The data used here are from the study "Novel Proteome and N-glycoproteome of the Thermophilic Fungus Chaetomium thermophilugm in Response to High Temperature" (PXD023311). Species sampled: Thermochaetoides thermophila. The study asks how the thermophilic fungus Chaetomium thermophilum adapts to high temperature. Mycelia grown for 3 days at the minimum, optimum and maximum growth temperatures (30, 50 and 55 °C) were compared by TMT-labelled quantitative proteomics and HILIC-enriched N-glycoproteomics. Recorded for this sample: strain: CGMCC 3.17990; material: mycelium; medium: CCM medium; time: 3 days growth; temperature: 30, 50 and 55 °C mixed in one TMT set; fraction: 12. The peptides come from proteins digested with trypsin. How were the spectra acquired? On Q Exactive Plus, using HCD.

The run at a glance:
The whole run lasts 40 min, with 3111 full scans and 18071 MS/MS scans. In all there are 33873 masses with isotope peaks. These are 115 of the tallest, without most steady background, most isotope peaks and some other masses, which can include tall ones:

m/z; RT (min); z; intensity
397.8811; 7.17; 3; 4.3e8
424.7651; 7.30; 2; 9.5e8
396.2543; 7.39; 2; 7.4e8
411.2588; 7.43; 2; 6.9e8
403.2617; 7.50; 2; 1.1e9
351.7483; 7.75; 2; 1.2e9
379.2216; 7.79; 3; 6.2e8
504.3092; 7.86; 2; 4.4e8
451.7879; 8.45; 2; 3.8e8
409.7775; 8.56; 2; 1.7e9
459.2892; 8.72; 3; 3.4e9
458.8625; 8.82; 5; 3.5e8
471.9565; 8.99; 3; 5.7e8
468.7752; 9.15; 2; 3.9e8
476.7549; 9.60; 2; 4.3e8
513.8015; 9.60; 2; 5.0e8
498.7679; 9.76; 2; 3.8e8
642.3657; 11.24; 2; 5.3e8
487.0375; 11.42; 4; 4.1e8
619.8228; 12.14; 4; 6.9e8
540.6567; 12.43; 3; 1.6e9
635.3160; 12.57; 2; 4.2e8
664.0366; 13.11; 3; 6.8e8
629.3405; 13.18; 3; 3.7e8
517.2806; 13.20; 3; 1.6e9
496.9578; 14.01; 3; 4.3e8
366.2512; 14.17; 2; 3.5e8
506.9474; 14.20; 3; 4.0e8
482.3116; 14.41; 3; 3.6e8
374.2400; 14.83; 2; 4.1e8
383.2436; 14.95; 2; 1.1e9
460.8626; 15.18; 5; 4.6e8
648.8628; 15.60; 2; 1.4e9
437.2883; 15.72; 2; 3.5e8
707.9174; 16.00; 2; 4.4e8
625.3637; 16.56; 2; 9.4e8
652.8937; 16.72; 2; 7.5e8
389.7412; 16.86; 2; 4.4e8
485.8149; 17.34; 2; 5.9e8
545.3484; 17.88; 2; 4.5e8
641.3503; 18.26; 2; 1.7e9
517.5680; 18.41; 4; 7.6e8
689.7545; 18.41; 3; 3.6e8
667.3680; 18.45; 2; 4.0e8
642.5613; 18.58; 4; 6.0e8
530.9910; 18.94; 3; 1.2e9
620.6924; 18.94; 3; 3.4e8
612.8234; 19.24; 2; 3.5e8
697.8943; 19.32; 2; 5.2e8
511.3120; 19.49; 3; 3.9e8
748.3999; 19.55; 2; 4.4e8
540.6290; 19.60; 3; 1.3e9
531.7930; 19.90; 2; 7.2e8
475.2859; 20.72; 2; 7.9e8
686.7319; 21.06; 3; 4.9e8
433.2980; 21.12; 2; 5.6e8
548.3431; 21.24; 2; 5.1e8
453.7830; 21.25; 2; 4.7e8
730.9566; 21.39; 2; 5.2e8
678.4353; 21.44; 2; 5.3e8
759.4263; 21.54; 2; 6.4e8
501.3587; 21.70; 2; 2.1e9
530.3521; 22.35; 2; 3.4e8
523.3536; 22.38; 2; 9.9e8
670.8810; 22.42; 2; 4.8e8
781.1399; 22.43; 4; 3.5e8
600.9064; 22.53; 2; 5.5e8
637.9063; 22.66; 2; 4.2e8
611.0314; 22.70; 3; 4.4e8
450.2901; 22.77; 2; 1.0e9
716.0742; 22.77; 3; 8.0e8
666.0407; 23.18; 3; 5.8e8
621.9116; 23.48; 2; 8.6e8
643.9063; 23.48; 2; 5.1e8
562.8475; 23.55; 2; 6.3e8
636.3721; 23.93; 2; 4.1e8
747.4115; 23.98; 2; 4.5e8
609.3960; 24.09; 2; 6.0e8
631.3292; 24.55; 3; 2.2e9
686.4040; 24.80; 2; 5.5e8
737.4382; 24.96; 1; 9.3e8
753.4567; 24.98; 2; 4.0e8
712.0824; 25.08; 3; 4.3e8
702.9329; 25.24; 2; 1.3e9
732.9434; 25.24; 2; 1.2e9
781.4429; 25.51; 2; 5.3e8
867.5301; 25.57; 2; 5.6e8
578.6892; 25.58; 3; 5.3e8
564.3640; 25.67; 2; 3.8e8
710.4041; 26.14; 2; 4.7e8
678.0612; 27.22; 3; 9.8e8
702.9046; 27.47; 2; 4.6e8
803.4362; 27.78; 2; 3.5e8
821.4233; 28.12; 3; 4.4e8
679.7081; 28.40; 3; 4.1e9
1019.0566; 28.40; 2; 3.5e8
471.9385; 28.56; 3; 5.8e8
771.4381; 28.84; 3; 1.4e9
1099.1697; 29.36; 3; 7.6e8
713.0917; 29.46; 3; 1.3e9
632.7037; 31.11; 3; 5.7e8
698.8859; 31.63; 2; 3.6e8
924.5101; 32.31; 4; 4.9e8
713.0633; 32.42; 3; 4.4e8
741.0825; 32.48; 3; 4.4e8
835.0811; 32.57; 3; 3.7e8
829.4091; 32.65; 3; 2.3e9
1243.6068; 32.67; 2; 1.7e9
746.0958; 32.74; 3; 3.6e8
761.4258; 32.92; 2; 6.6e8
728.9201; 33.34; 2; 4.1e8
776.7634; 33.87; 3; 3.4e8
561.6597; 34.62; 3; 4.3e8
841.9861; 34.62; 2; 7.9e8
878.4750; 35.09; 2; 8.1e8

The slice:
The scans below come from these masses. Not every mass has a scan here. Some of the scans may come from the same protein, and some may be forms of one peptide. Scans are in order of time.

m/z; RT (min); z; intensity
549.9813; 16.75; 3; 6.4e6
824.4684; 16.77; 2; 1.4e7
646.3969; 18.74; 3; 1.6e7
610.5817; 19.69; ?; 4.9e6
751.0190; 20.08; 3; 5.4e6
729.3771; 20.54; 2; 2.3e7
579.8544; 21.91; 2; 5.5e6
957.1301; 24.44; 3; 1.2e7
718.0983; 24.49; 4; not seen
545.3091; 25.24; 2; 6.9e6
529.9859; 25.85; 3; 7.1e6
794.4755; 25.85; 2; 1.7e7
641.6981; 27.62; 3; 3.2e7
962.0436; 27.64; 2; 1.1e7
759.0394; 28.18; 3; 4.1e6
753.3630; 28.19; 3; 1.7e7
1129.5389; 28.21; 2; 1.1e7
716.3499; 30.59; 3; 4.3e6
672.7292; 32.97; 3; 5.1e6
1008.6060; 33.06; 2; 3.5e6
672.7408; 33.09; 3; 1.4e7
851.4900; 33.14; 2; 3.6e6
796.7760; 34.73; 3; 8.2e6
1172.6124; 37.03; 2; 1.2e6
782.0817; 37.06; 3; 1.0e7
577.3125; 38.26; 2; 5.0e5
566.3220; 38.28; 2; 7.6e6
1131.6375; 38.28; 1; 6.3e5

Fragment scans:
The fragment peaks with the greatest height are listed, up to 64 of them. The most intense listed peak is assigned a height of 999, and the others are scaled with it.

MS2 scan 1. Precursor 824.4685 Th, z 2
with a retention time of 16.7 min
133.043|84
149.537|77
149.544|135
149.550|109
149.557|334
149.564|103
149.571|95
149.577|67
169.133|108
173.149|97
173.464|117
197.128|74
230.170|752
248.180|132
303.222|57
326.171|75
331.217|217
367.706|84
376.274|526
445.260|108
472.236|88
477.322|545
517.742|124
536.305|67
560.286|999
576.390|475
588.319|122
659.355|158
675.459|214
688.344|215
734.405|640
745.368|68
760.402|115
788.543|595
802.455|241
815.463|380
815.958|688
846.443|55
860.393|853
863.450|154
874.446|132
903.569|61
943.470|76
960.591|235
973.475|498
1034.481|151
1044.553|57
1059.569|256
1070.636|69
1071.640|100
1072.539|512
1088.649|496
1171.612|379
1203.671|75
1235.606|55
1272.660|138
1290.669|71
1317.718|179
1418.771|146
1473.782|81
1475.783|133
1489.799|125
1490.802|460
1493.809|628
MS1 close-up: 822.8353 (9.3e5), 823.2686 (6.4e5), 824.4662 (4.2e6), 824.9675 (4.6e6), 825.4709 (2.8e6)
Marked peaks: {"376.274": "y(1)", "477.322": "y(2)", "576.390": "y(3)", "675.459": "y(4)", "788.543": "y(5)", "903.569": "y(6)", "960.591": "y(7)", "1088.649": "y(8)", "1203.671": "y(9)", "1317.718": "y(10)", "331.217": "b(1)", "445.260": "b(2)", "560.286": "b(3)", "688.344": "b(4)", "745.368": "b(5)", "860.393": "b(6)", "973.475": "b(7)", "1072.539": "b(8)", "1171.612": "b(9)", "1272.660": "b(10)", "1070.636": "y(8)-H2O", "303.222": "a(1)", "1044.553": "a(8)", "815.463": "p-H2O++", "815.958": "p-NH3++", "230.170": "intact tag"}
Possible peptides:
- (+229.16)-TNDQGDLVVTK(+229.16) [99%]

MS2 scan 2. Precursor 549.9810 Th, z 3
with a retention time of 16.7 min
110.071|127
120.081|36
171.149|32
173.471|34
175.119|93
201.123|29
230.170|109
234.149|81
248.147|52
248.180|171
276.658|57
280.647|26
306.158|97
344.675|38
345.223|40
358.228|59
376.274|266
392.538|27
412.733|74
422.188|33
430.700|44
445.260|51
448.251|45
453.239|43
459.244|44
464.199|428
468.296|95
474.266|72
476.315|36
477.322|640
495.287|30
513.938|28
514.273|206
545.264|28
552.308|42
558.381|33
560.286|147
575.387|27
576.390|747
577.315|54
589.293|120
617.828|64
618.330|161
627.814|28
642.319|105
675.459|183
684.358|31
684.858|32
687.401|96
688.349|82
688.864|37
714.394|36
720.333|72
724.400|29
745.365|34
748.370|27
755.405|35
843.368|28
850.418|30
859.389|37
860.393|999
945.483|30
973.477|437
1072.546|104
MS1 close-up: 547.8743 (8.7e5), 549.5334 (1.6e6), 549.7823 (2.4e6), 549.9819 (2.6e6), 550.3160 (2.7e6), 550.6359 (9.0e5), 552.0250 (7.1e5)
Same neutral mass as scan 1, in a different charge state and at about the same time. Recurring here: scan 1's b(5), b(6), b(7), b(8), y(1), y(2), y(3) and y(4).
Marked peaks: {"376.274": "y(1)", "477.322": "y(2)", "576.390": "y(3)", "675.459": "y(4)", "445.260": "b(2)", "560.286": "b(3)", "688.349": "b(4)", "745.365": "b(5)", "860.393": "b(6)", "973.477": "b(7)", "1072.546": "b(8)", "558.381": "y(3)-H2O", "843.368": "b(6)-NH3", "945.483": "a(7)", "201.123": "VT internal", "230.170": "intact tag"}
Possible peptides:
- (+229.16)-TNDQGDLVVTK(+229.16) [99%]

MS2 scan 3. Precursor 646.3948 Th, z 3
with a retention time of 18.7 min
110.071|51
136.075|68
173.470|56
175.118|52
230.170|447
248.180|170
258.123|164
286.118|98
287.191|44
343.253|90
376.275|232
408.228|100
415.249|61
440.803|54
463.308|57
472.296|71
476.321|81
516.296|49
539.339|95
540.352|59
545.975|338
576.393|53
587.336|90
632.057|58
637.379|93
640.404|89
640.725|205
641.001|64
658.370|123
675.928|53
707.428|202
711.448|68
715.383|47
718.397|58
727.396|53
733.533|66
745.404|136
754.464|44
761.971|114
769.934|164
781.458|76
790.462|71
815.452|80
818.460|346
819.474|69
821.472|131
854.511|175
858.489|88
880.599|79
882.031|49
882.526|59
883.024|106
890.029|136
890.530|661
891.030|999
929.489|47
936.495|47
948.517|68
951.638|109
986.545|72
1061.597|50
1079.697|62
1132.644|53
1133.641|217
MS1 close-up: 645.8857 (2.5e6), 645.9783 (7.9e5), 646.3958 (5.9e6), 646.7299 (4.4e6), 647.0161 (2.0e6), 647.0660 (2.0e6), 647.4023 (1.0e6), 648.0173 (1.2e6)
Marked peaks: {"376.275": "y(1)", "733.533": "y(2)", "880.599": "y(3)", "440.803": "y(3)++", "951.638": "y(4)", "476.321": "y(4)++", "1079.697": "y(5)", "540.352": "y(5)++", "640.404": "y(7)++", "675.928": "y(8)++", "711.448": "y(9)++", "761.971": "y(10)++", "287.191": "b(1)", "415.249": "b(2)", "516.296": "b(3)", "587.336": "b(4)", "658.370": "b(5)", "745.404": "b(6)", "858.489": "b(7)", "986.545": "b(8)", "781.458": "b(11)++", "727.396": "b(6)-H2O", "640.725": "p-NH3+++", "230.170": "intact tag"}
Possible peptides:
- (+229.16)-GQTAASLQAFK(+229.16)K(+229.16) [99%]

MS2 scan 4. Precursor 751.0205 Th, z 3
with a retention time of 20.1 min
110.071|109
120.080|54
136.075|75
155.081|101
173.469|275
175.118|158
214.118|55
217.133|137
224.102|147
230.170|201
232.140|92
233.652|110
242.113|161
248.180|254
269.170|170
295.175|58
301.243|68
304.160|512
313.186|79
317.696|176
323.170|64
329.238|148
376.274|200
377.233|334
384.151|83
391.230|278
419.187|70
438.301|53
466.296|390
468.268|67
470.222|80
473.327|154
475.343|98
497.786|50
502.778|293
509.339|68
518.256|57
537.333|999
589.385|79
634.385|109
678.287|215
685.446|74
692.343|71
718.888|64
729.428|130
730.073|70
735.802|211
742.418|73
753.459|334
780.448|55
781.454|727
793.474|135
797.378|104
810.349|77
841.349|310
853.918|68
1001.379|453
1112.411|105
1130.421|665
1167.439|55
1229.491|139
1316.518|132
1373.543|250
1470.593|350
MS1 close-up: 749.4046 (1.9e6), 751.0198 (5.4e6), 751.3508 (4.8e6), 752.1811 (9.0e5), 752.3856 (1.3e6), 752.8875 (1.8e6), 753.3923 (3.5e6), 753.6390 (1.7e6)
Marked peaks: {"175.118": "y(1)", "304.160": "y(2)", "419.187": "y(3)", "518.256": "y(4)", "678.287": "y(5)", "841.349": "y(6)", "1001.379": "y(7)", "1130.421": "y(8)", "1229.491": "y(9)", "1316.518": "y(10)", "1373.543": "y(11)", "1470.593": "y(12)", "735.802": "y(12)++", "329.238": "b(1)", "466.296": "b(2)", "233.652": "b(2)++", "537.333": "b(3)", "269.170": "b(3)++", "634.385": "b(4)", "317.696": "b(4)++", "781.454": "b(5)", "391.230": "b(5)++", "468.268": "b(7)++", "1112.411": "y(8)-H2O", "502.778": "b(8)-H2O++", "301.243": "a(1)", "438.301": "a(2)", "509.339": "a(3)", "753.459": "a(5)", "155.081": "PG internal", "224.102": "PGS-H2O internal", "242.113": "PGS internal", "470.222": "PGSVE internal", "110.071": "immonium H", "120.080": "immonium F", "136.075": "immonium Y", "230.170": "intact tag"}
Possible peptides:
- (+229.16)-VHAPFPGSVEC(+57.02)YC(+57.02)VDER [99%]

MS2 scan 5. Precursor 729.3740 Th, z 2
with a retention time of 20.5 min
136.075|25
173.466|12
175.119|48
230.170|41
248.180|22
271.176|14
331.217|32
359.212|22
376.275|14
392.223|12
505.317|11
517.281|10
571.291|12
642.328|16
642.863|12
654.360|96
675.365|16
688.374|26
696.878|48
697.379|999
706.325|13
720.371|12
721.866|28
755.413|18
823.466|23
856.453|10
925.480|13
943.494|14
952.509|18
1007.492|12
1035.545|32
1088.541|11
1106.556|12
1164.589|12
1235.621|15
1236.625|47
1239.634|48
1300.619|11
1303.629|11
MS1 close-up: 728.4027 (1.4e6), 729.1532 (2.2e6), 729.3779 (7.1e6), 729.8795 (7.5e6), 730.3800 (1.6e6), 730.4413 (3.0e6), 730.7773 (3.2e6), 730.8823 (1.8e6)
Marked peaks: {"175.119": "y(1)", "823.466": "y(7)", "952.509": "y(8)", "359.212": "b(1)", "706.325": "b(4)", "1007.492": "b(7)", "271.176": "y(2)-NH3", "1035.545": "y(9)-CH4SO", "571.291": "b(3)-CH4SO", "642.328": "b(4)-CH4SO", "755.413": "b(5)-CH4SO", "943.494": "b(7)-CH4SO", "1106.556": "b(8)-CH4SO", "331.217": "a(1)", "697.379": "p-CH4SO++", "720.371": "p-H2O++", "136.075": "immonium Y", "230.170": "intact tag"}
Possible peptides:
- (+229.16)-EM(+15.99)EAITSYIR [90%]

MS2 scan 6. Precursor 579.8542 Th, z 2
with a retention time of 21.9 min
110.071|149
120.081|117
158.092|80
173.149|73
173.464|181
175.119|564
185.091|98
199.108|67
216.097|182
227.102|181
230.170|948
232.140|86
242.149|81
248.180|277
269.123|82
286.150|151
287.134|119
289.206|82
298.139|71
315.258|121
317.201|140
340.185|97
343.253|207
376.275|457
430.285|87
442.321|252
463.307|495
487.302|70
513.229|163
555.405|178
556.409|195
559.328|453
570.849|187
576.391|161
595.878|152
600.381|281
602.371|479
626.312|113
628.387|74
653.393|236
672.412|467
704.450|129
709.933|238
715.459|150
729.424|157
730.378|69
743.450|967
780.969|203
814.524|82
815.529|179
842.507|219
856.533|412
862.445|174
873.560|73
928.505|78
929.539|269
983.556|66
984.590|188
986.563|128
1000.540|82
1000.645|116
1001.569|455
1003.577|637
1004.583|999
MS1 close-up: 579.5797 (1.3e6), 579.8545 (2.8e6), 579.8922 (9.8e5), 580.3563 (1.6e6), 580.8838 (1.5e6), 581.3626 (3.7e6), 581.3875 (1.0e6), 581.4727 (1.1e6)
Marked peaks: {"175.119": "y(1)", "487.302": "y(4)", "600.381": "y(5)", "729.424": "y(6)", "842.507": "y(7)", "317.201": "b(1)", "430.285": "b(2)", "559.328": "b(3)", "672.412": "b(4)", "743.450": "b(5)", "856.533": "b(6)", "984.590": "b(7)", "158.092": "y(1)-NH3", "286.150": "y(2)-NH3", "289.206": "a(1)", "570.849": "p-H2O++", "230.170": "intact tag"}
Possible peptides:
- (+229.16)-SLELALQR [99%]

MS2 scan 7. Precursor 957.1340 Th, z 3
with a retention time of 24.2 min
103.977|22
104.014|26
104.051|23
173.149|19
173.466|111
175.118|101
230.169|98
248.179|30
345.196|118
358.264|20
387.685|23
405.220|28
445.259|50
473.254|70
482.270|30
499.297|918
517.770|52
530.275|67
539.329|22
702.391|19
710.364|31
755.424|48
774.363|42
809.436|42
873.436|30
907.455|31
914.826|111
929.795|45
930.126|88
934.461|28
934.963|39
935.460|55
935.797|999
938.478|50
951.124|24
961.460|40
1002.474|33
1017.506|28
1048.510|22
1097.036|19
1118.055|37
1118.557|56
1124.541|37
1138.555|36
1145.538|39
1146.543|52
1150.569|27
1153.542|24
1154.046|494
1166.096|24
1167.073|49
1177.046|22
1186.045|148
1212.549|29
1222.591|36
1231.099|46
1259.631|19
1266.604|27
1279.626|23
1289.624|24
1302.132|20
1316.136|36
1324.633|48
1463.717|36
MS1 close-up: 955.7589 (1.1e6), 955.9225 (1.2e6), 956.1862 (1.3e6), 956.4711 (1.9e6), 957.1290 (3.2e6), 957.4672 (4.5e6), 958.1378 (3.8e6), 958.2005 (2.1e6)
Marked peaks: {"175.118": "y(1)", "499.297": "y(5)", "517.770": "y(9)++", "934.461": "y(16)++", "1048.510": "y(18)++", "345.196": "b(1)", "473.254": "b(2)", "530.275": "b(3)", "774.363": "b(5)", "873.436": "b(6)", "1002.474": "b(7)", "1186.045": "b(18)++", "482.270": "y(5)-NH3", "1017.506": "y(9)-NH3", "1146.543": "y(10)-NH3", "1259.631": "y(11)-NH3", "1463.717": "y(13)-NH3", "710.364": "b(5)-CH4SO", "809.436": "b(6)-CH4SO", "938.478": "b(7)-CH4SO", "1212.549": "b(9)-CH4SO", "1177.046": "b(18)-H2O++", "445.259": "a(2)", "935.797": "p-CH4SO+++", "951.124": "p-H2O+++", "104.051": "immonium M", "230.169": "intact tag", "934.963": "y(16)++ 13C", "935.460": "y(16)++ 13C2"}
Possible peptides:
- (+229.16)-DQGPM(+15.99)VEC(+57.02)NIGFIETYRDPAGVR [90%]

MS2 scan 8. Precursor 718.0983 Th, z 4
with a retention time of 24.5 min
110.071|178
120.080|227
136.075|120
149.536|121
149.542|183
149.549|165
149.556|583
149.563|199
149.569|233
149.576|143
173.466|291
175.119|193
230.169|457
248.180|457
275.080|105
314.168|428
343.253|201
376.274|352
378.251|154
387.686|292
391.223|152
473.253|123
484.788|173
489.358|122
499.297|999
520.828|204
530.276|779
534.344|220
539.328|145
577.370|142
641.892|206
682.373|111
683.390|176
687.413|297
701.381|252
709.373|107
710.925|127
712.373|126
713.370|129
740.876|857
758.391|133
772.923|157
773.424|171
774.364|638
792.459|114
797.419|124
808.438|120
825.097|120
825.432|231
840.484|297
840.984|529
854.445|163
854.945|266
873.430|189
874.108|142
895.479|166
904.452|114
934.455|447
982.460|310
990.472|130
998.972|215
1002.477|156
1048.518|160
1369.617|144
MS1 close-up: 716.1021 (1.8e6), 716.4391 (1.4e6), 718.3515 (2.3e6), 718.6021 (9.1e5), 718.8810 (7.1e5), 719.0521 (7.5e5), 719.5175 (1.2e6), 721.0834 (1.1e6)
Same neutral mass as scan 7, at another charge and at about the same time. The peaks in common include that scan's b(3), b(5), b(6), b(7), y(1), y(5), y(16)++ and y(18)++.
Marked peaks: {"175.119": "y(1)", "499.297": "y(5)", "712.373": "y(12)++", "740.876": "y(13)++", "797.419": "y(14)++", "854.445": "y(15)++", "934.455": "y(16)++", "998.972": "y(17)++", "1048.518": "y(18)++", "473.253": "b(2)", "530.276": "b(3)", "774.364": "b(5)", "873.430": "b(6)", "1002.477": "b(7)", "990.472": "y(17)-NH3++", "120.080": "immonium F", "136.075": "immonium Y", "230.169": "intact tag", "854.945": "y(15)++ 13C"}
Possible peptides:
- (+229.16)-DQGPM(+15.99)VEC(+57.02)NIGFIETYRDPAGVR [99%]

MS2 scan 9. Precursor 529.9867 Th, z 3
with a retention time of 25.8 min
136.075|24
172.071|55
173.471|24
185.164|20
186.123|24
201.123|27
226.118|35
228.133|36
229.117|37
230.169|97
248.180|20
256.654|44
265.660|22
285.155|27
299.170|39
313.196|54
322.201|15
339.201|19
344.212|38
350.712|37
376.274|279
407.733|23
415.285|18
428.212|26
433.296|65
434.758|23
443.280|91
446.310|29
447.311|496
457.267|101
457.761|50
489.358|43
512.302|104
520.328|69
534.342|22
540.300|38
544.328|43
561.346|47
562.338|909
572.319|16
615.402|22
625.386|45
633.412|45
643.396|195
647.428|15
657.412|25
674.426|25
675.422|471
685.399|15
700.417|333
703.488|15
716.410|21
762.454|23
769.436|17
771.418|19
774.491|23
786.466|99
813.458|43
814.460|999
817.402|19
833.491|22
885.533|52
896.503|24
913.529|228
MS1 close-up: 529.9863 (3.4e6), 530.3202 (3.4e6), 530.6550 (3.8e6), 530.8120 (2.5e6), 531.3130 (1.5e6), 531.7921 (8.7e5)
Marked peaks: {"376.274": "y(1)", "447.311": "y(2)", "562.338": "y(3)", "675.422": "y(4)", "774.491": "y(5)", "344.212": "b(1)", "443.280": "b(2)", "643.396": "b(4)", "700.417": "b(5)", "814.460": "b(6)", "913.529": "b(7)", "544.328": "y(3)-H2O", "657.412": "y(4)-H2O", "512.302": "b(3)-H2O", "625.386": "b(4)-H2O", "896.503": "b(7)-NH3", "415.285": "a(2)", "615.402": "a(4)", "786.466": "a(6)", "885.533": "a(7)", "172.071": "GN internal", "201.123": "SL internal", "229.117": "LN(+0.98) internal", "285.155": "LGN internal", "230.169": "intact tag"}
Possible peptides:
- (+229.16)-NVSLGNVLN(+0.98)AK(+229.16) [99%]

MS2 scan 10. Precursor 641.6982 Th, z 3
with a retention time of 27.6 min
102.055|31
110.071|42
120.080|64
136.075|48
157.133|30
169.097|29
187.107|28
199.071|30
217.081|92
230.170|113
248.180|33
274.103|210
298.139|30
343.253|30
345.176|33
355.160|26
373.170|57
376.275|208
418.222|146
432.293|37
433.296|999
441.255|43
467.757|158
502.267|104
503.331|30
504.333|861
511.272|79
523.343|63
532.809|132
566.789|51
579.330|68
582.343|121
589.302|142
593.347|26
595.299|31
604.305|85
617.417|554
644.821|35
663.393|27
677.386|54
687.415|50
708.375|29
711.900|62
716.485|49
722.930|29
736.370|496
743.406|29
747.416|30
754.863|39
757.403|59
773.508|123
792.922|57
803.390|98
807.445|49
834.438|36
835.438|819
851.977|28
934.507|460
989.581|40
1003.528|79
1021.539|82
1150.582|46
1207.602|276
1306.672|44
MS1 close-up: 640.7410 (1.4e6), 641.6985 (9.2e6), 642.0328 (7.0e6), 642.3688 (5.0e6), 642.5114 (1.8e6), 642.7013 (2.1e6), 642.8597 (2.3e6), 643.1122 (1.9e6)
Marked peaks: {"376.275": "y(1)", "433.296": "y(2)", "504.333": "y(3)", "617.417": "y(4)", "716.485": "y(5)", "773.508": "y(6)", "989.581": "y(8)", "589.302": "b(3)", "736.370": "b(4)", "835.438": "b(5)", "934.507": "b(6)", "1021.539": "b(7)", "1150.582": "b(8)", "1207.602": "b(9)", "1306.672": "b(10)", "1003.528": "b(7)-H2O", "708.375": "a(4)", "807.445": "a(5)", "169.097": "VS-H2O internal", "187.107": "VS internal", "199.071": "SE-H2O internal", "217.081": "SE internal", "274.103": "SEG internal", "373.170": "VSEG internal", "102.055": "immonium E", "120.080": "immonium F", "230.170": "intact tag"}
Possible peptides:
- (+229.16)-ETEFVVSEGVLAGK(+229.16) [99%]

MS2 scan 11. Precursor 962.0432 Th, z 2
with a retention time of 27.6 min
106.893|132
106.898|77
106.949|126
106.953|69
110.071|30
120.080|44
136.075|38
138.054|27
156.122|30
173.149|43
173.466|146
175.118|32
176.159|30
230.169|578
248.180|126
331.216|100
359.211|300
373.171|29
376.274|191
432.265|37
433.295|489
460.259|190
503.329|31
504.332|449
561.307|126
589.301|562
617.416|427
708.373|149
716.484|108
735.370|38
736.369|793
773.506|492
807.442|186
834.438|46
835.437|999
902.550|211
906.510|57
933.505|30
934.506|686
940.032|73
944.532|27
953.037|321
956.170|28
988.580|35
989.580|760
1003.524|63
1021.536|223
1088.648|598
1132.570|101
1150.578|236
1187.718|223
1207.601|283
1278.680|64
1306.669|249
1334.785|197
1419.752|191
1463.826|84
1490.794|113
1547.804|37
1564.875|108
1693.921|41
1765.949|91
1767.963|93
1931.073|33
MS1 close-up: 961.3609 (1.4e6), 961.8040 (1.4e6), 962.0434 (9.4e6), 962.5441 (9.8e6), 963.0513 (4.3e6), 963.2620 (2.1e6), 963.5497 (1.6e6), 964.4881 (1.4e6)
Same neutral mass as scan 10, at another charge and at about the same time. The peaks in common include scan 10's b(10), y(1), y(2), y(3), y(4), y(5), y(6) and y(8).
Marked peaks: {"376.274": "y(1)", "433.295": "y(2)", "504.332": "y(3)", "617.416": "y(4)", "716.484": "y(5)", "773.506": "y(6)", "902.550": "y(7)", "989.580": "y(8)", "1088.648": "y(9)", "1187.718": "y(10)", "1334.785": "y(11)", "1463.826": "y(12)", "1564.875": "y(13)", "359.211": "b(1)", "460.259": "b(2)", "589.301": "b(3)", "736.369": "b(4)", "835.437": "b(5)", "934.506": "b(6)", "1021.536": "b(7)", "1150.578": "b(8)", "1207.601": "b(9)", "1306.669": "b(10)", "1419.752": "b(11)", "1490.794": "b(12)", "1547.804": "b(13)", "1003.524": "b(7)-H2O", "1132.570": "b(8)-H2O", "331.216": "a(1)", "432.265": "a(2)", "561.307": "a(3)", "708.373": "a(4)", "807.442": "a(5)", "906.510": "a(6)", "1278.680": "a(10)", "953.037": "p-H2O++", "373.171": "VSEG internal", "120.080": "immonium F", "230.169": "intact tag"}
Possible peptides:
- (+229.16)-ETEFVVSEGVLAGK(+229.16) [99%]

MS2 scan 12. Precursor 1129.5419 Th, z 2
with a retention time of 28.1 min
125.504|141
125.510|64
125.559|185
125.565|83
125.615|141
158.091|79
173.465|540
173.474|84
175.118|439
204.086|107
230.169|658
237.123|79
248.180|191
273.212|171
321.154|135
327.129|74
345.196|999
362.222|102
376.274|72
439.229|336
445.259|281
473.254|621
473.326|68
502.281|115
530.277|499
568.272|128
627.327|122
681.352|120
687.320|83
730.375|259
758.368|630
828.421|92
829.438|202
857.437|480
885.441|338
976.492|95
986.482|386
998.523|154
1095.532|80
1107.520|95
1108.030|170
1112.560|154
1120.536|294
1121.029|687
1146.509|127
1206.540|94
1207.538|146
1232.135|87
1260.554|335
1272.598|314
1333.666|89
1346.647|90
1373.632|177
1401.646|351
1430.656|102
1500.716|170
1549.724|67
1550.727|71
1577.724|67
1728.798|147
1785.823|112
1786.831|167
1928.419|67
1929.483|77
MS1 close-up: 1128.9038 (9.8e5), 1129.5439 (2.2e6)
Against scan 8, the neutral mass is about 611.29 Da lighter. The peaks in common include that scan's b(2), b(3) and y(1).
Marked peaks: {"175.118": "y(1)", "439.229": "y(3)", "568.272": "y(4)", "681.352": "y(5)", "828.421": "y(6)", "885.441": "y(7)", "998.523": "y(8)", "1112.560": "y(9)", "1272.598": "y(10)", "1401.646": "y(11)", "1500.716": "y(12)", "1728.798": "y(14)", "1785.823": "y(15)", "345.196": "b(1)", "473.254": "b(2)", "530.277": "b(3)", "627.327": "b(4)", "758.368": "b(5)", "857.437": "b(6)", "986.482": "b(7)", "1146.509": "b(8)", "1260.554": "b(9)", "1373.632": "b(10)", "1430.656": "b(11)", "1577.724": "b(12)", "158.091": "y(1)-NH3", "321.154": "y(2)-NH3", "445.259": "a(2)", "502.281": "a(3)", "730.375": "a(5)", "829.438": "a(6)", "1549.724": "a(12)", "1120.536": "p-H2O++", "1121.029": "p-NH3++", "230.169": "intact tag", "1550.727": "a(12) 13C", "1786.831": "y(15) 13C"}
Possible peptides:
- (+229.16)-DQGPMVEC(+57.02)NIGFIETYR [99%]

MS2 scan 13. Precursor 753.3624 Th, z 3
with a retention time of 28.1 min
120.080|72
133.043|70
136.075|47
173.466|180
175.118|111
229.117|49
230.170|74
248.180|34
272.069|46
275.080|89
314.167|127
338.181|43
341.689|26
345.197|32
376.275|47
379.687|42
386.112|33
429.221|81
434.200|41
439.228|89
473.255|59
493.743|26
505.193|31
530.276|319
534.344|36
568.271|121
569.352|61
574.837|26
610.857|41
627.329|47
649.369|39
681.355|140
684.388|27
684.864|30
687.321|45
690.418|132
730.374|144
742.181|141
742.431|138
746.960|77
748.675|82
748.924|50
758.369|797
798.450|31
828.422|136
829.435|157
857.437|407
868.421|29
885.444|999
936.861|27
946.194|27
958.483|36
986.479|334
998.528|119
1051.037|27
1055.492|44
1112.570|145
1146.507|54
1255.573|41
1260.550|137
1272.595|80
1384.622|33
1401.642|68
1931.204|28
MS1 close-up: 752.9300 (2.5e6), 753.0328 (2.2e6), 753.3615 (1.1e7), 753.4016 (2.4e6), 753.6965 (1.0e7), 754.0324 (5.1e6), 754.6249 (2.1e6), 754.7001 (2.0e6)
Same neutral mass as scan 12, in a different charge state and at about the same time. Shared peaks include scan 12's y(4), y(5), y(6), y(7), y(8), y(9), y(10) and y(11).
Marked peaks: {"175.118": "y(1)", "338.181": "y(2)", "439.228": "y(3)", "568.271": "y(4)", "681.355": "y(5)", "828.422": "y(6)", "885.444": "y(7)", "998.528": "y(8)", "1112.570": "y(9)", "1272.595": "y(10)", "1401.642": "y(11)", "345.197": "b(1)", "473.255": "b(2)", "530.276": "b(3)", "627.329": "b(4)", "758.369": "b(5)", "857.437": "b(6)", "986.479": "b(7)", "1146.507": "b(8)", "1260.550": "b(9)", "868.421": "y(7)-NH3", "1255.573": "y(10)-NH3", "1384.622": "y(11)-NH3", "730.374": "a(5)", "958.483": "a(7)", "229.117": "VE internal", "275.080": "C(+57.02)N internal", "120.080": "immonium F", "133.043": "immonium C(cam)", "136.075": "immonium Y", "230.170": "intact tag"}
Possible peptides:
- (+229.16)-DQGPMVEC(+57.02)NIGFIETYR [99%]

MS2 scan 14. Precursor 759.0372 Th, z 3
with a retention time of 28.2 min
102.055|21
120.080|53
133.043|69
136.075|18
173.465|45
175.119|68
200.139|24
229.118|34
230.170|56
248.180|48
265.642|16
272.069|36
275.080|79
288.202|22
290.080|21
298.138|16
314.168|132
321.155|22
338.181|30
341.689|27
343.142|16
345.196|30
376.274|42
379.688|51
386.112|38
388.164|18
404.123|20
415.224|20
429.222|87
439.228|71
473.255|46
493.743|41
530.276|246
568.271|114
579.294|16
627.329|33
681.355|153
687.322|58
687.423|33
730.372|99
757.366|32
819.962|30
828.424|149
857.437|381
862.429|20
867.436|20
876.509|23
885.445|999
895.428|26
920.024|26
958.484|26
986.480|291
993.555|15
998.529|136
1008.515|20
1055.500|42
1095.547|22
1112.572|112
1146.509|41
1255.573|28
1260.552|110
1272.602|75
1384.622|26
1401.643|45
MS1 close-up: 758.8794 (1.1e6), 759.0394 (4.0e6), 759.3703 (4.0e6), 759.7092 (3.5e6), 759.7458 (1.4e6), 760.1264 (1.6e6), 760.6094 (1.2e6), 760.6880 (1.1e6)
Marked peaks: {"175.119": "y(1)", "338.181": "y(2)", "439.228": "y(3)", "568.271": "y(4)", "681.355": "y(5)", "828.424": "y(6)", "885.445": "y(7)", "998.529": "y(8)", "1112.572": "y(9)", "1272.602": "y(10)", "1401.643": "y(11)", "345.196": "b(1)", "473.255": "b(2)", "530.276": "b(3)", "627.329": "b(4)", "321.155": "y(2)-NH3", "867.436": "y(7)-H2O", "1095.547": "y(9)-NH3", "1255.573": "y(10)-NH3", "1384.622": "y(11)-NH3", "229.118": "VE internal", "272.069": "EC(+57.02)-H2O internal", "275.080": "C(+57.02)N internal", "290.080": "EC(+57.02) internal", "386.112": "EC(+57.02)N-H2O internal", "388.164": "C(+57.02)NI internal", "404.123": "EC(+57.02)N internal", "102.055": "immonium E", "120.080": "immonium F", "133.043": "immonium C(cam)", "136.075": "immonium Y", "230.170": "intact tag"}
Possible peptides:
- (+229.16)-DQGPM(+15.99)VEC(+57.02)NIGFIETYR selected as M+1 [90%]

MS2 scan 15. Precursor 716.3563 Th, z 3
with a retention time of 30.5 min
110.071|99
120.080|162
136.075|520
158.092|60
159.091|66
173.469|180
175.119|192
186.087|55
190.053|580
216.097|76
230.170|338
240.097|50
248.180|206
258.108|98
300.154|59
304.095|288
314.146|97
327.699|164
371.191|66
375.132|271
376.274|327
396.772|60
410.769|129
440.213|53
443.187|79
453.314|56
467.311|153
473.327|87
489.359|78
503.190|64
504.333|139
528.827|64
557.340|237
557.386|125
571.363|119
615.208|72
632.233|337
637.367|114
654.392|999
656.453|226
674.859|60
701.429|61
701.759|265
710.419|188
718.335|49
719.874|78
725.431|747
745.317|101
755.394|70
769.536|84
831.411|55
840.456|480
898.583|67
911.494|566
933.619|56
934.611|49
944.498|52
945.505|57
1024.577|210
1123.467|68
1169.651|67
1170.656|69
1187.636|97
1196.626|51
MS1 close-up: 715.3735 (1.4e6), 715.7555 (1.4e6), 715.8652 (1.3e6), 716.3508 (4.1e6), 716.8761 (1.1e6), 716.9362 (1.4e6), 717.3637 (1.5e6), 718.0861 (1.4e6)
Marked peaks: {"175.119": "y(1)", "557.340": "y(5)", "654.392": "y(6)", "327.699": "y(6)++", "725.431": "y(7)", "840.456": "y(8)", "911.494": "y(9)", "1024.577": "y(10)", "1187.636": "y(11)", "190.053": "b(1)", "304.095": "b(2)", "375.132": "b(3)", "503.190": "b(4)", "632.233": "b(5)", "745.317": "b(6)", "1123.467": "b(9)", "158.092": "y(1)-NH3", "637.367": "y(6)-NH3", "240.097": "b(2)-CH4SO", "615.208": "b(5)-NH3", "186.087": "NA internal", "216.097": "SQ internal", "258.108": "QE internal", "300.154": "LAD internal", "314.146": "NAQ internal", "371.191": "QEL internal", "443.187": "NAQE internal", "136.075": "immonium Y"}
Possible peptides:
- (+42.01)-M(+15.99)NAQELSQYLADAPPSVVR [90%]

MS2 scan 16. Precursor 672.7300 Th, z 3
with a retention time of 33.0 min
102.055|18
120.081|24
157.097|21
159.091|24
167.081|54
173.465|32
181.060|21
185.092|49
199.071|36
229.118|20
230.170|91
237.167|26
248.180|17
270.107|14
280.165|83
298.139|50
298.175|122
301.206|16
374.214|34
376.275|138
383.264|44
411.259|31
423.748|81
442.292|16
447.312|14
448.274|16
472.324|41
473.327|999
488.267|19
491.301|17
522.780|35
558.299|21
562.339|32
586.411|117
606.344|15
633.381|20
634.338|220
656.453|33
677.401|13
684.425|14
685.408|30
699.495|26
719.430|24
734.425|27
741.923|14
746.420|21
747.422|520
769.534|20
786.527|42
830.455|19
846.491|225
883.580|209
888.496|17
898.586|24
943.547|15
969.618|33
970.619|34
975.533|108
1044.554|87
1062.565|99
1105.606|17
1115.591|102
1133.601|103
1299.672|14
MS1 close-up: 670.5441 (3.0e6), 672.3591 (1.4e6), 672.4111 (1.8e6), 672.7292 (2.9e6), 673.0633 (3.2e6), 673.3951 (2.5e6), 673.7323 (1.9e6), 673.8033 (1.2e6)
Marked peaks: {"376.275": "y(1)", "473.327": "y(2)", "237.167": "y(2)++", "586.411": "y(3)", "699.495": "y(4)", "786.527": "y(5)", "883.580": "y(6)", "442.292": "y(6)++", "301.206": "b(1)", "448.274": "b(2)", "634.338": "b(4)", "747.422": "b(5)", "846.491": "b(6)", "975.533": "b(7)", "1062.565": "b(8)", "1133.601": "b(9)", "1044.554": "b(8)-H2O", "1115.591": "b(9)-H2O", "1299.672": "b(11)-H2O", "606.344": "a(4)", "719.430": "a(5)", "1105.606": "a(9)", "157.097": "PS-CO internal", "167.081": "PS-H2O internal", "185.092": "PS internal", "229.118": "VQ(+0.98) internal", "280.165": "PSL-H2O internal", "298.175": "PSL internal", "411.259": "PSLI internal", "102.055": "immonium E", "120.081": "immonium F", "230.170": "intact tag"}
Possible peptides:
- (+229.16)-AFGELVQ(+0.98)SAPSLIPK(+229.16) [99%]

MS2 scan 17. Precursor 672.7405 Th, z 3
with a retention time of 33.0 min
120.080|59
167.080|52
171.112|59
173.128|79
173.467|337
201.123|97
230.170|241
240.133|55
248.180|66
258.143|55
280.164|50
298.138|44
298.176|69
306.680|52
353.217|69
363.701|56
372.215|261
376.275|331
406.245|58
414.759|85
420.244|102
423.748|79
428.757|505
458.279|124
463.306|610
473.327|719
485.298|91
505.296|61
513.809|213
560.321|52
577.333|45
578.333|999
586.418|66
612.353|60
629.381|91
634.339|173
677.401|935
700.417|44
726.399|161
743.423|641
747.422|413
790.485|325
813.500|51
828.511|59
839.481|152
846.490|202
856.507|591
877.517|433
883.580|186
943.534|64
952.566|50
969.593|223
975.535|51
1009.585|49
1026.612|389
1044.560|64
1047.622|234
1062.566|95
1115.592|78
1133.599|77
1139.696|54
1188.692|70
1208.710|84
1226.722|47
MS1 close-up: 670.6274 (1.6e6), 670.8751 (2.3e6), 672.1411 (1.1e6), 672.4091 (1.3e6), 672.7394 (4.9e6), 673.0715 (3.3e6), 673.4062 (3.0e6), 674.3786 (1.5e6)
Same precursor as scan 16 and at about the same time. The peaks in common include that scan's b(5), b(6), b(7), b(8), b(9), y(1), y(2) and y(6).
Marked peaks: {"376.275": "y(1)", "473.327": "y(2)", "883.580": "y(6)", "505.296": "b(3)", "634.339": "b(4)", "747.422": "b(5)", "846.490": "b(6)", "975.535": "b(7)", "1062.566": "b(8)", "1133.599": "b(9)", "577.333": "y(9)-NH3++", "1044.560": "b(8)-H2O", "1115.592": "b(9)-H2O", "280.164": "PSL-H2O internal", "298.176": "PSL internal", "120.080": "immonium F", "230.170": "intact tag"}
Possible peptides:
- (+229.16)-AFGELVQ(+0.98)SAPSLIPK(+229.16) [85%]

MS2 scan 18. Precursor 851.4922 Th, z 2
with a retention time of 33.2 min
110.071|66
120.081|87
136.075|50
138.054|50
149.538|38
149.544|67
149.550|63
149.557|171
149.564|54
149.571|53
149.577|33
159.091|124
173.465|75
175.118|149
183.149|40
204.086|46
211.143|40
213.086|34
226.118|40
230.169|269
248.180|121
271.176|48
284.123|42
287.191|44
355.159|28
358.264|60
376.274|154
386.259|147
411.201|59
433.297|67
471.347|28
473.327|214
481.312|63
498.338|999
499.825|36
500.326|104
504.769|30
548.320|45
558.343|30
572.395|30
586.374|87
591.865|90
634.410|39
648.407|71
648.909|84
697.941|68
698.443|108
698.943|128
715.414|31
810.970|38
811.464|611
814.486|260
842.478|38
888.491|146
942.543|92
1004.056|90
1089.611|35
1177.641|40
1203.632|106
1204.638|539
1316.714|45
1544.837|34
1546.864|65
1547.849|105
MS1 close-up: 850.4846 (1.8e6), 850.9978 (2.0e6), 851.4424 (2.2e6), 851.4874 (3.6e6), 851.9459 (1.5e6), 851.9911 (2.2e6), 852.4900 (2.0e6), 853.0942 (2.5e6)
Marked peaks: {"175.118": "y(1)", "498.338": "y(4)", "888.491": "y(7)", "1203.632": "y(10)", "1316.714": "y(11)", "287.191": "b(1)", "386.259": "b(2)", "586.374": "b(4)", "814.486": "b(6)", "942.543": "b(7)", "1089.611": "b(8)", "1204.638": "b(9)", "271.176": "y(2)-NH3", "481.312": "y(4)-NH3", "358.264": "a(2)", "471.347": "a(3)", "842.478": "p-H2O++", "183.149": "PI-CO internal", "211.143": "PI internal", "213.086": "DP internal", "120.081": "immonium F", "230.169": "intact tag"}
Possible peptides:
- (+229.16)-GVISLDQFDPILR [99%]

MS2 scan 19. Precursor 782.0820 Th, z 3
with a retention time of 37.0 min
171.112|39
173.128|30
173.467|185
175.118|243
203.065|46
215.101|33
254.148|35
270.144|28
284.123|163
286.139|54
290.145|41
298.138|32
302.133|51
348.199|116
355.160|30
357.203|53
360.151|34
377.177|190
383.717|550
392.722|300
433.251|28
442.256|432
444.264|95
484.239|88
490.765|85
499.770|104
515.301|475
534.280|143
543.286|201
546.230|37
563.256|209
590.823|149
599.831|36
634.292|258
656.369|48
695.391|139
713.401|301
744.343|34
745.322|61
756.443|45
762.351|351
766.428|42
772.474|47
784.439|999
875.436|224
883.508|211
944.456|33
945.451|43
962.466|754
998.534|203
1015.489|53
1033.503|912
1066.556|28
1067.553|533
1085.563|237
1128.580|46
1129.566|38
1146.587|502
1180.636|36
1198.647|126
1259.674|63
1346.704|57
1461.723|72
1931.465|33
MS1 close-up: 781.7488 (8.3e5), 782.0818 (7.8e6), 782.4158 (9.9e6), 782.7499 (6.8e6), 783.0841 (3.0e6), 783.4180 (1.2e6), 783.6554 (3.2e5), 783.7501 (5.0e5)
Marked peaks: {"175.118": "y(1)", "290.145": "y(2)", "377.177": "y(3)", "563.256": "y(4)", "634.292": "y(5)", "762.351": "y(6)", "875.436": "y(7)", "962.466": "y(8)", "1033.503": "y(9)", "1146.587": "y(10)", "1259.674": "y(11)", "1346.704": "y(12)", "1461.723": "y(13)", "444.264": "b(2)", "515.301": "b(3)", "713.401": "b(5)", "784.439": "b(6)", "883.508": "b(7)", "998.534": "b(8)", "1085.563": "b(9)", "1198.647": "b(10)", "360.151": "y(3)-NH3", "546.230": "y(4)-NH3", "744.343": "y(6)-H2O", "745.322": "y(6)-NH3", "944.456": "y(8)-H2O", "1015.489": "y(9)-H2O", "1128.580": "y(10)-H2O", "1129.566": "y(10)-NH3", "695.391": "b(5)-H2O", "766.428": "b(6)-H2O", "1067.553": "b(9)-H2O", "1180.636": "b(10)-H2O", "756.443": "a(6)", "171.112": "VA internal", "203.065": "DS internal", "215.101": "VD internal", "270.144": "APT internal", "284.123": "VDS-H2O internal", "286.139": "AVD internal", "302.133": "VDS internal", "484.239": "PTAVD internal"}
Possible peptides:
- (+229.16)-DVAPTAVDSLLASLQAWSDR [99%]

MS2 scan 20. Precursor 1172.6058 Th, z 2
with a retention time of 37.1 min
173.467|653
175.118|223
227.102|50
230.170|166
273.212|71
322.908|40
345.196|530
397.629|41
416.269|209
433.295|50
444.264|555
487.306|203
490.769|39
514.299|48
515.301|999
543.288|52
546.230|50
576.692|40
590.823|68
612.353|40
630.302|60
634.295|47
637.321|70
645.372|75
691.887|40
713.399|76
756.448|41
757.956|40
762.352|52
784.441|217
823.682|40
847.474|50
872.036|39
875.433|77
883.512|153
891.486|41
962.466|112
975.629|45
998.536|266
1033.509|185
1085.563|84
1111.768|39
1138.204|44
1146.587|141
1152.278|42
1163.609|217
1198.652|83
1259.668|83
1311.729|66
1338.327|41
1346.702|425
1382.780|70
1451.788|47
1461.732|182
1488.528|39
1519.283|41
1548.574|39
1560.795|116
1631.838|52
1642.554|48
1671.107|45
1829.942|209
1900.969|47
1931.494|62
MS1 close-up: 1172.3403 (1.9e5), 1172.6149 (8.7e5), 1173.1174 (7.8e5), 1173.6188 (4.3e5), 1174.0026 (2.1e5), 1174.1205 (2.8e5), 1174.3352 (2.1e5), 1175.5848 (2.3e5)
The same neutral mass as scan 19, in a different charge state and at about the same time. Recurring here: that scan's y(6), y(7), y(8), y(9), y(10), y(11), y(12) and y(13).
Marked peaks: {"175.118": "y(1)", "634.295": "y(5)", "762.352": "y(6)", "875.433": "y(7)", "962.466": "y(8)", "1033.509": "y(9)", "1146.587": "y(10)", "1259.668": "y(11)", "1346.702": "y(12)", "1461.732": "y(13)", "1560.795": "y(14)", "1631.838": "y(15)", "1829.942": "y(17)", "1900.969": "y(18)", "345.196": "b(1)", "444.264": "b(2)", "515.301": "b(3)", "612.353": "b(4)", "713.399": "b(5)", "784.441": "b(6)", "883.512": "b(7)", "998.536": "b(8)", "1085.563": "b(9)", "1198.652": "b(10)", "1311.729": "b(11)", "1382.780": "b(12)", "546.230": "y(4)-NH3", "1451.788": "b(13)-H2O", "416.269": "a(2)", "487.306": "a(3)", "756.448": "a(6)", "1163.609": "p-H2O++", "230.170": "intact tag"}
Possible peptides:
- (+229.16)-DVAPTAVDSLLASLQAWSDR [90%]

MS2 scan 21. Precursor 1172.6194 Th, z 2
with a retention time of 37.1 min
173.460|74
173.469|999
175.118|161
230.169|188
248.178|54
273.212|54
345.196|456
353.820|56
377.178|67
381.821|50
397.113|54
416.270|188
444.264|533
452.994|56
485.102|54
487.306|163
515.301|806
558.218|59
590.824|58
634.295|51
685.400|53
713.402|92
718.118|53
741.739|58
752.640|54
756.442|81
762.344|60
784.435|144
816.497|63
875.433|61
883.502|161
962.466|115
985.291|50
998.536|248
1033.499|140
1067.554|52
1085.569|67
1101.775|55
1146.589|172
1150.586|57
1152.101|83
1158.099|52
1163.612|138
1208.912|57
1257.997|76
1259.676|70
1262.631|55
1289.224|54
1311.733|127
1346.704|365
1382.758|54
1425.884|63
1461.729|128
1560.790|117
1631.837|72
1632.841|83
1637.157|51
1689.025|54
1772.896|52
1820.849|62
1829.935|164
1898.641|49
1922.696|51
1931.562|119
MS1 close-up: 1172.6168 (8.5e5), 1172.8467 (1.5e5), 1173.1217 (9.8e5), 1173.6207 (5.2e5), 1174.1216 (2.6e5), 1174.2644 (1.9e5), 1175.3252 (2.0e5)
The same neutral mass as scan 19, at another charge and at about the same time. Recurring here: scan 19's y(6), y(7), y(8), y(9), y(10), y(11), y(12) and y(13).
Marked peaks: {"175.118": "y(1)", "377.178": "y(3)", "634.295": "y(5)", "762.344": "y(6)", "875.433": "y(7)", "962.466": "y(8)", "1033.499": "y(9)", "1146.589": "y(10)", "1259.676": "y(11)", "1346.704": "y(12)", "1461.729": "y(13)", "1560.790": "y(14)", "1631.837": "y(15)", "1829.935": "y(17)", "345.196": "b(1)", "444.264": "b(2)", "515.301": "b(3)", "713.402": "b(5)", "784.435": "b(6)", "883.502": "b(7)", "998.536": "b(8)", "1085.569": "b(9)", "1311.733": "b(11)", "1382.758": "b(12)", "1067.554": "b(9)-H2O", "416.270": "a(2)", "487.306": "a(3)", "756.442": "a(6)", "1163.612": "p-H2O++", "230.169": "intact tag", "1632.841": "y(15) 13C"}
Possible peptides:
- (+229.16)-DVAPTAVDSLLASLQAWSDR [99%]

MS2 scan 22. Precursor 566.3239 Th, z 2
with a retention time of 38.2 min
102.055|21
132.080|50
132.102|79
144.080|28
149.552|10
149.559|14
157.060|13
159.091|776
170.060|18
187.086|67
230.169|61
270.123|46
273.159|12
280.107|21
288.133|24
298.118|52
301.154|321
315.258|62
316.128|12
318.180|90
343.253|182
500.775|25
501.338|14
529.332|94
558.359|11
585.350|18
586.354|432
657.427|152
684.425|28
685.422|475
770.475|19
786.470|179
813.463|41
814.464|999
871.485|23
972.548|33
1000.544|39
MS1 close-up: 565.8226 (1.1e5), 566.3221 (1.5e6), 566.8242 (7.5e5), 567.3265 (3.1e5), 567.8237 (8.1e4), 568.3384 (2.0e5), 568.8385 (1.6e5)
Marked peaks: {"132.102": "y(1)", "318.180": "y(2)", "343.253": "b(1)", "529.332": "b(2)", "586.354": "b(3)", "685.422": "b(4)", "814.464": "b(5)", "1000.544": "b(6)", "315.258": "a(1)", "501.338": "a(2)", "558.359": "a(3)", "657.427": "a(4)", "786.470": "a(5)", "972.548": "a(6)", "288.133": "EW-CO internal", "298.118": "EW-H2O internal", "316.128": "EW internal", "102.055": "immonium E", "159.091": "immonium W", "230.169": "intact tag"}
Possible peptides:
- (+229.16)-IWGVEWL [99%]

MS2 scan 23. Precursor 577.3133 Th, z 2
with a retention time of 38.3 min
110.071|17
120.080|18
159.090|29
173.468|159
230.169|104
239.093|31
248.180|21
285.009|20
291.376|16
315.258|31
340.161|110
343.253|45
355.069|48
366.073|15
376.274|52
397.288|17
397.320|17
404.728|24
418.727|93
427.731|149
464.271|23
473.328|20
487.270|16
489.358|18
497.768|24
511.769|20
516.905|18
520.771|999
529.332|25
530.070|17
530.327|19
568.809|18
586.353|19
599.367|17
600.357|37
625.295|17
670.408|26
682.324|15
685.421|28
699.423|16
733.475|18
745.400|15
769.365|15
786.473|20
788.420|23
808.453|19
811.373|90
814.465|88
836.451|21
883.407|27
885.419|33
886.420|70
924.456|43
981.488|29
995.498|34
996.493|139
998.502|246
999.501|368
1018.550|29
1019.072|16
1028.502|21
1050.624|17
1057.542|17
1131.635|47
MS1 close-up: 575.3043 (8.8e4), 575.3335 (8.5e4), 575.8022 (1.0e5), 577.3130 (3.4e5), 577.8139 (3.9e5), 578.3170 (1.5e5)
Marked peaks: {"625.295": "y(5)", "811.373": "y(6)", "343.253": "b(1)", "529.332": "b(2)", "586.353": "b(3)", "685.421": "b(4)", "836.451": "b(5)", "315.258": "a(1)", "808.453": "a(5)", "159.090": "immonium W", "230.169": "intact tag"}
Possible peptides:
- (+229.16)-IWGVEWL with a sodium ion in place of a proton (+21.982 Da); the site is not settled [40%]

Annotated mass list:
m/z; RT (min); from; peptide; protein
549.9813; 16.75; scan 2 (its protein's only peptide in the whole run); (+229.16)-TNDQGDLVVTK(+229.16); Imidazole glycerol phosphate synthase hisHF (G0S9Y8) (rests on one peptide)
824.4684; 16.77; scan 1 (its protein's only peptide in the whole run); (+229.16)-TNDQGDLVVTK(+229.16); Imidazole glycerol phosphate synthase hisHF (G0S9Y8) (rests on one peptide)
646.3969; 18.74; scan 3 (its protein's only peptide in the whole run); (+229.16)-GQTAASLQAFK(+229.16)K(+229.16); ATP synthase subunit d, mitochondrial (G0S1Q8) (rests on one peptide)
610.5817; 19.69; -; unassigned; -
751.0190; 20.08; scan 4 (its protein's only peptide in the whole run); (+229.16)-VHAPFPGSVEC(+57.02)YC(+57.02)VDER; Bud site selection protein (G0S724) (rests on one peptide)
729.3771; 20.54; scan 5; (+229.16)-EM(+15.99)EAITSYIR; Dipeptidyl peptidase 3 (G0S0D1)
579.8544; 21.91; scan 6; (+229.16)-SLELALQR; dihydroorotase (G0SED9)
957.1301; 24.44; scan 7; (+229.16)-DQGPM(+15.99)VEC(+57.02)NIGFIETYRDPAGVR; Dipeptidyl peptidase 3 (G0S0D1)
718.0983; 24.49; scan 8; (+229.16)-DQGPM(+15.99)VEC(+57.02)NIGFIETYRDPAGVR; Dipeptidyl peptidase 3 (G0S0D1)
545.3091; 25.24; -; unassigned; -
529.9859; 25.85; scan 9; (+229.16)-NVSLGNVLN(+0.98)AK(+229.16); Dipeptidyl peptidase 3 (G0S0D1)
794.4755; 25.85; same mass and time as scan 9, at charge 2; (+229.16)-NVSLGNVLN(+0.98)AK(+229.16); Dipeptidyl peptidase 3 (G0S0D1)
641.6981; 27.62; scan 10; (+229.16)-ETEFVVSEGVLAGK(+229.16); Dipeptidyl peptidase 3 (G0S0D1)
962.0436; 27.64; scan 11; (+229.16)-ETEFVVSEGVLAGK(+229.16); Dipeptidyl peptidase 3 (G0S0D1)
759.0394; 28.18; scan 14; (+229.16)-DQGPM(+15.99)VEC(+57.02)NIGFIETYR selected as M+1; Dipeptidyl peptidase 3 (G0S0D1)
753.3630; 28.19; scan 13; (+229.16)-DQGPMVEC(+57.02)NIGFIETYR; Dipeptidyl peptidase 3 (G0S0D1)
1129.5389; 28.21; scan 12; (+229.16)-DQGPMVEC(+57.02)NIGFIETYR; Dipeptidyl peptidase 3 (G0S0D1)
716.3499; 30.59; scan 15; (+42.01)-M(+15.99)NAQELSQYLADAPPSVVR; Dipeptidyl peptidase 3 (G0S0D1)
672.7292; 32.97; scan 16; (+229.16)-AFGELVQ(+0.98)SAPSLIPK(+229.16); Dipeptidyl peptidase 3 (G0S0D1)
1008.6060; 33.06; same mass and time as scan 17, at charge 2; (+229.16)-AFGELVQ(+0.98)SAPSLIPK(+229.16); Dipeptidyl peptidase 3 (G0S0D1)
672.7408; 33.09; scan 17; (+229.16)-AFGELVQ(+0.98)SAPSLIPK(+229.16); Dipeptidyl peptidase 3 (G0S0D1)
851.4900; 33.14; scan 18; (+229.16)-GVISLDQFDPILR; dihydroorotase (G0SED9)
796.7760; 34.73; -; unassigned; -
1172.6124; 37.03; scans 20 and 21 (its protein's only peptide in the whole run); (+229.16)-DVAPTAVDSLLASLQAWSDR; Putative COP9 signalosome protein (G0SD66) (rests on one peptide)
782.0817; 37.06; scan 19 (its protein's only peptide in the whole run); (+229.16)-DVAPTAVDSLLASLQAWSDR; Putative COP9 signalosome protein (G0SD66) (rests on one peptide)
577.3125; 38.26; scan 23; (+229.16)-IWGVEWL, carrying a sodium ion in place of a proton (+21.982 Da) at an undetermined site (only a guess); dihydroorotase (G0SED9), if the peptide is right
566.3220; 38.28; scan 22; (+229.16)-IWGVEWL; dihydroorotase (G0SED9)
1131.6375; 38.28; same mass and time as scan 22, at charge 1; (+229.16)-IWGVEWL; dihydroorotase (G0SED9)

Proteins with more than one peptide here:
- Scans 5, 7, 8, 9, 10, 11, 12, 13, 14, 15, 16 and 17: 7 peptides of Dipeptidyl peptidase 3 (CTHT_0009590, G0S0D1, Chaetomium thermophilum). These scans cover residues 1-19, 228-241, 253-262, 302-324, 341-355 and 405-415 of its 717 residues.
- Scans 6, 18 and 22: 3 peptides of dihydroorotase (CTHT_0063400, G0SED9, Chaetomium thermophilum). These scans cover residues 115-127, 281-288 and 352-358 of its 358 residues. Scan 23 may belong here too.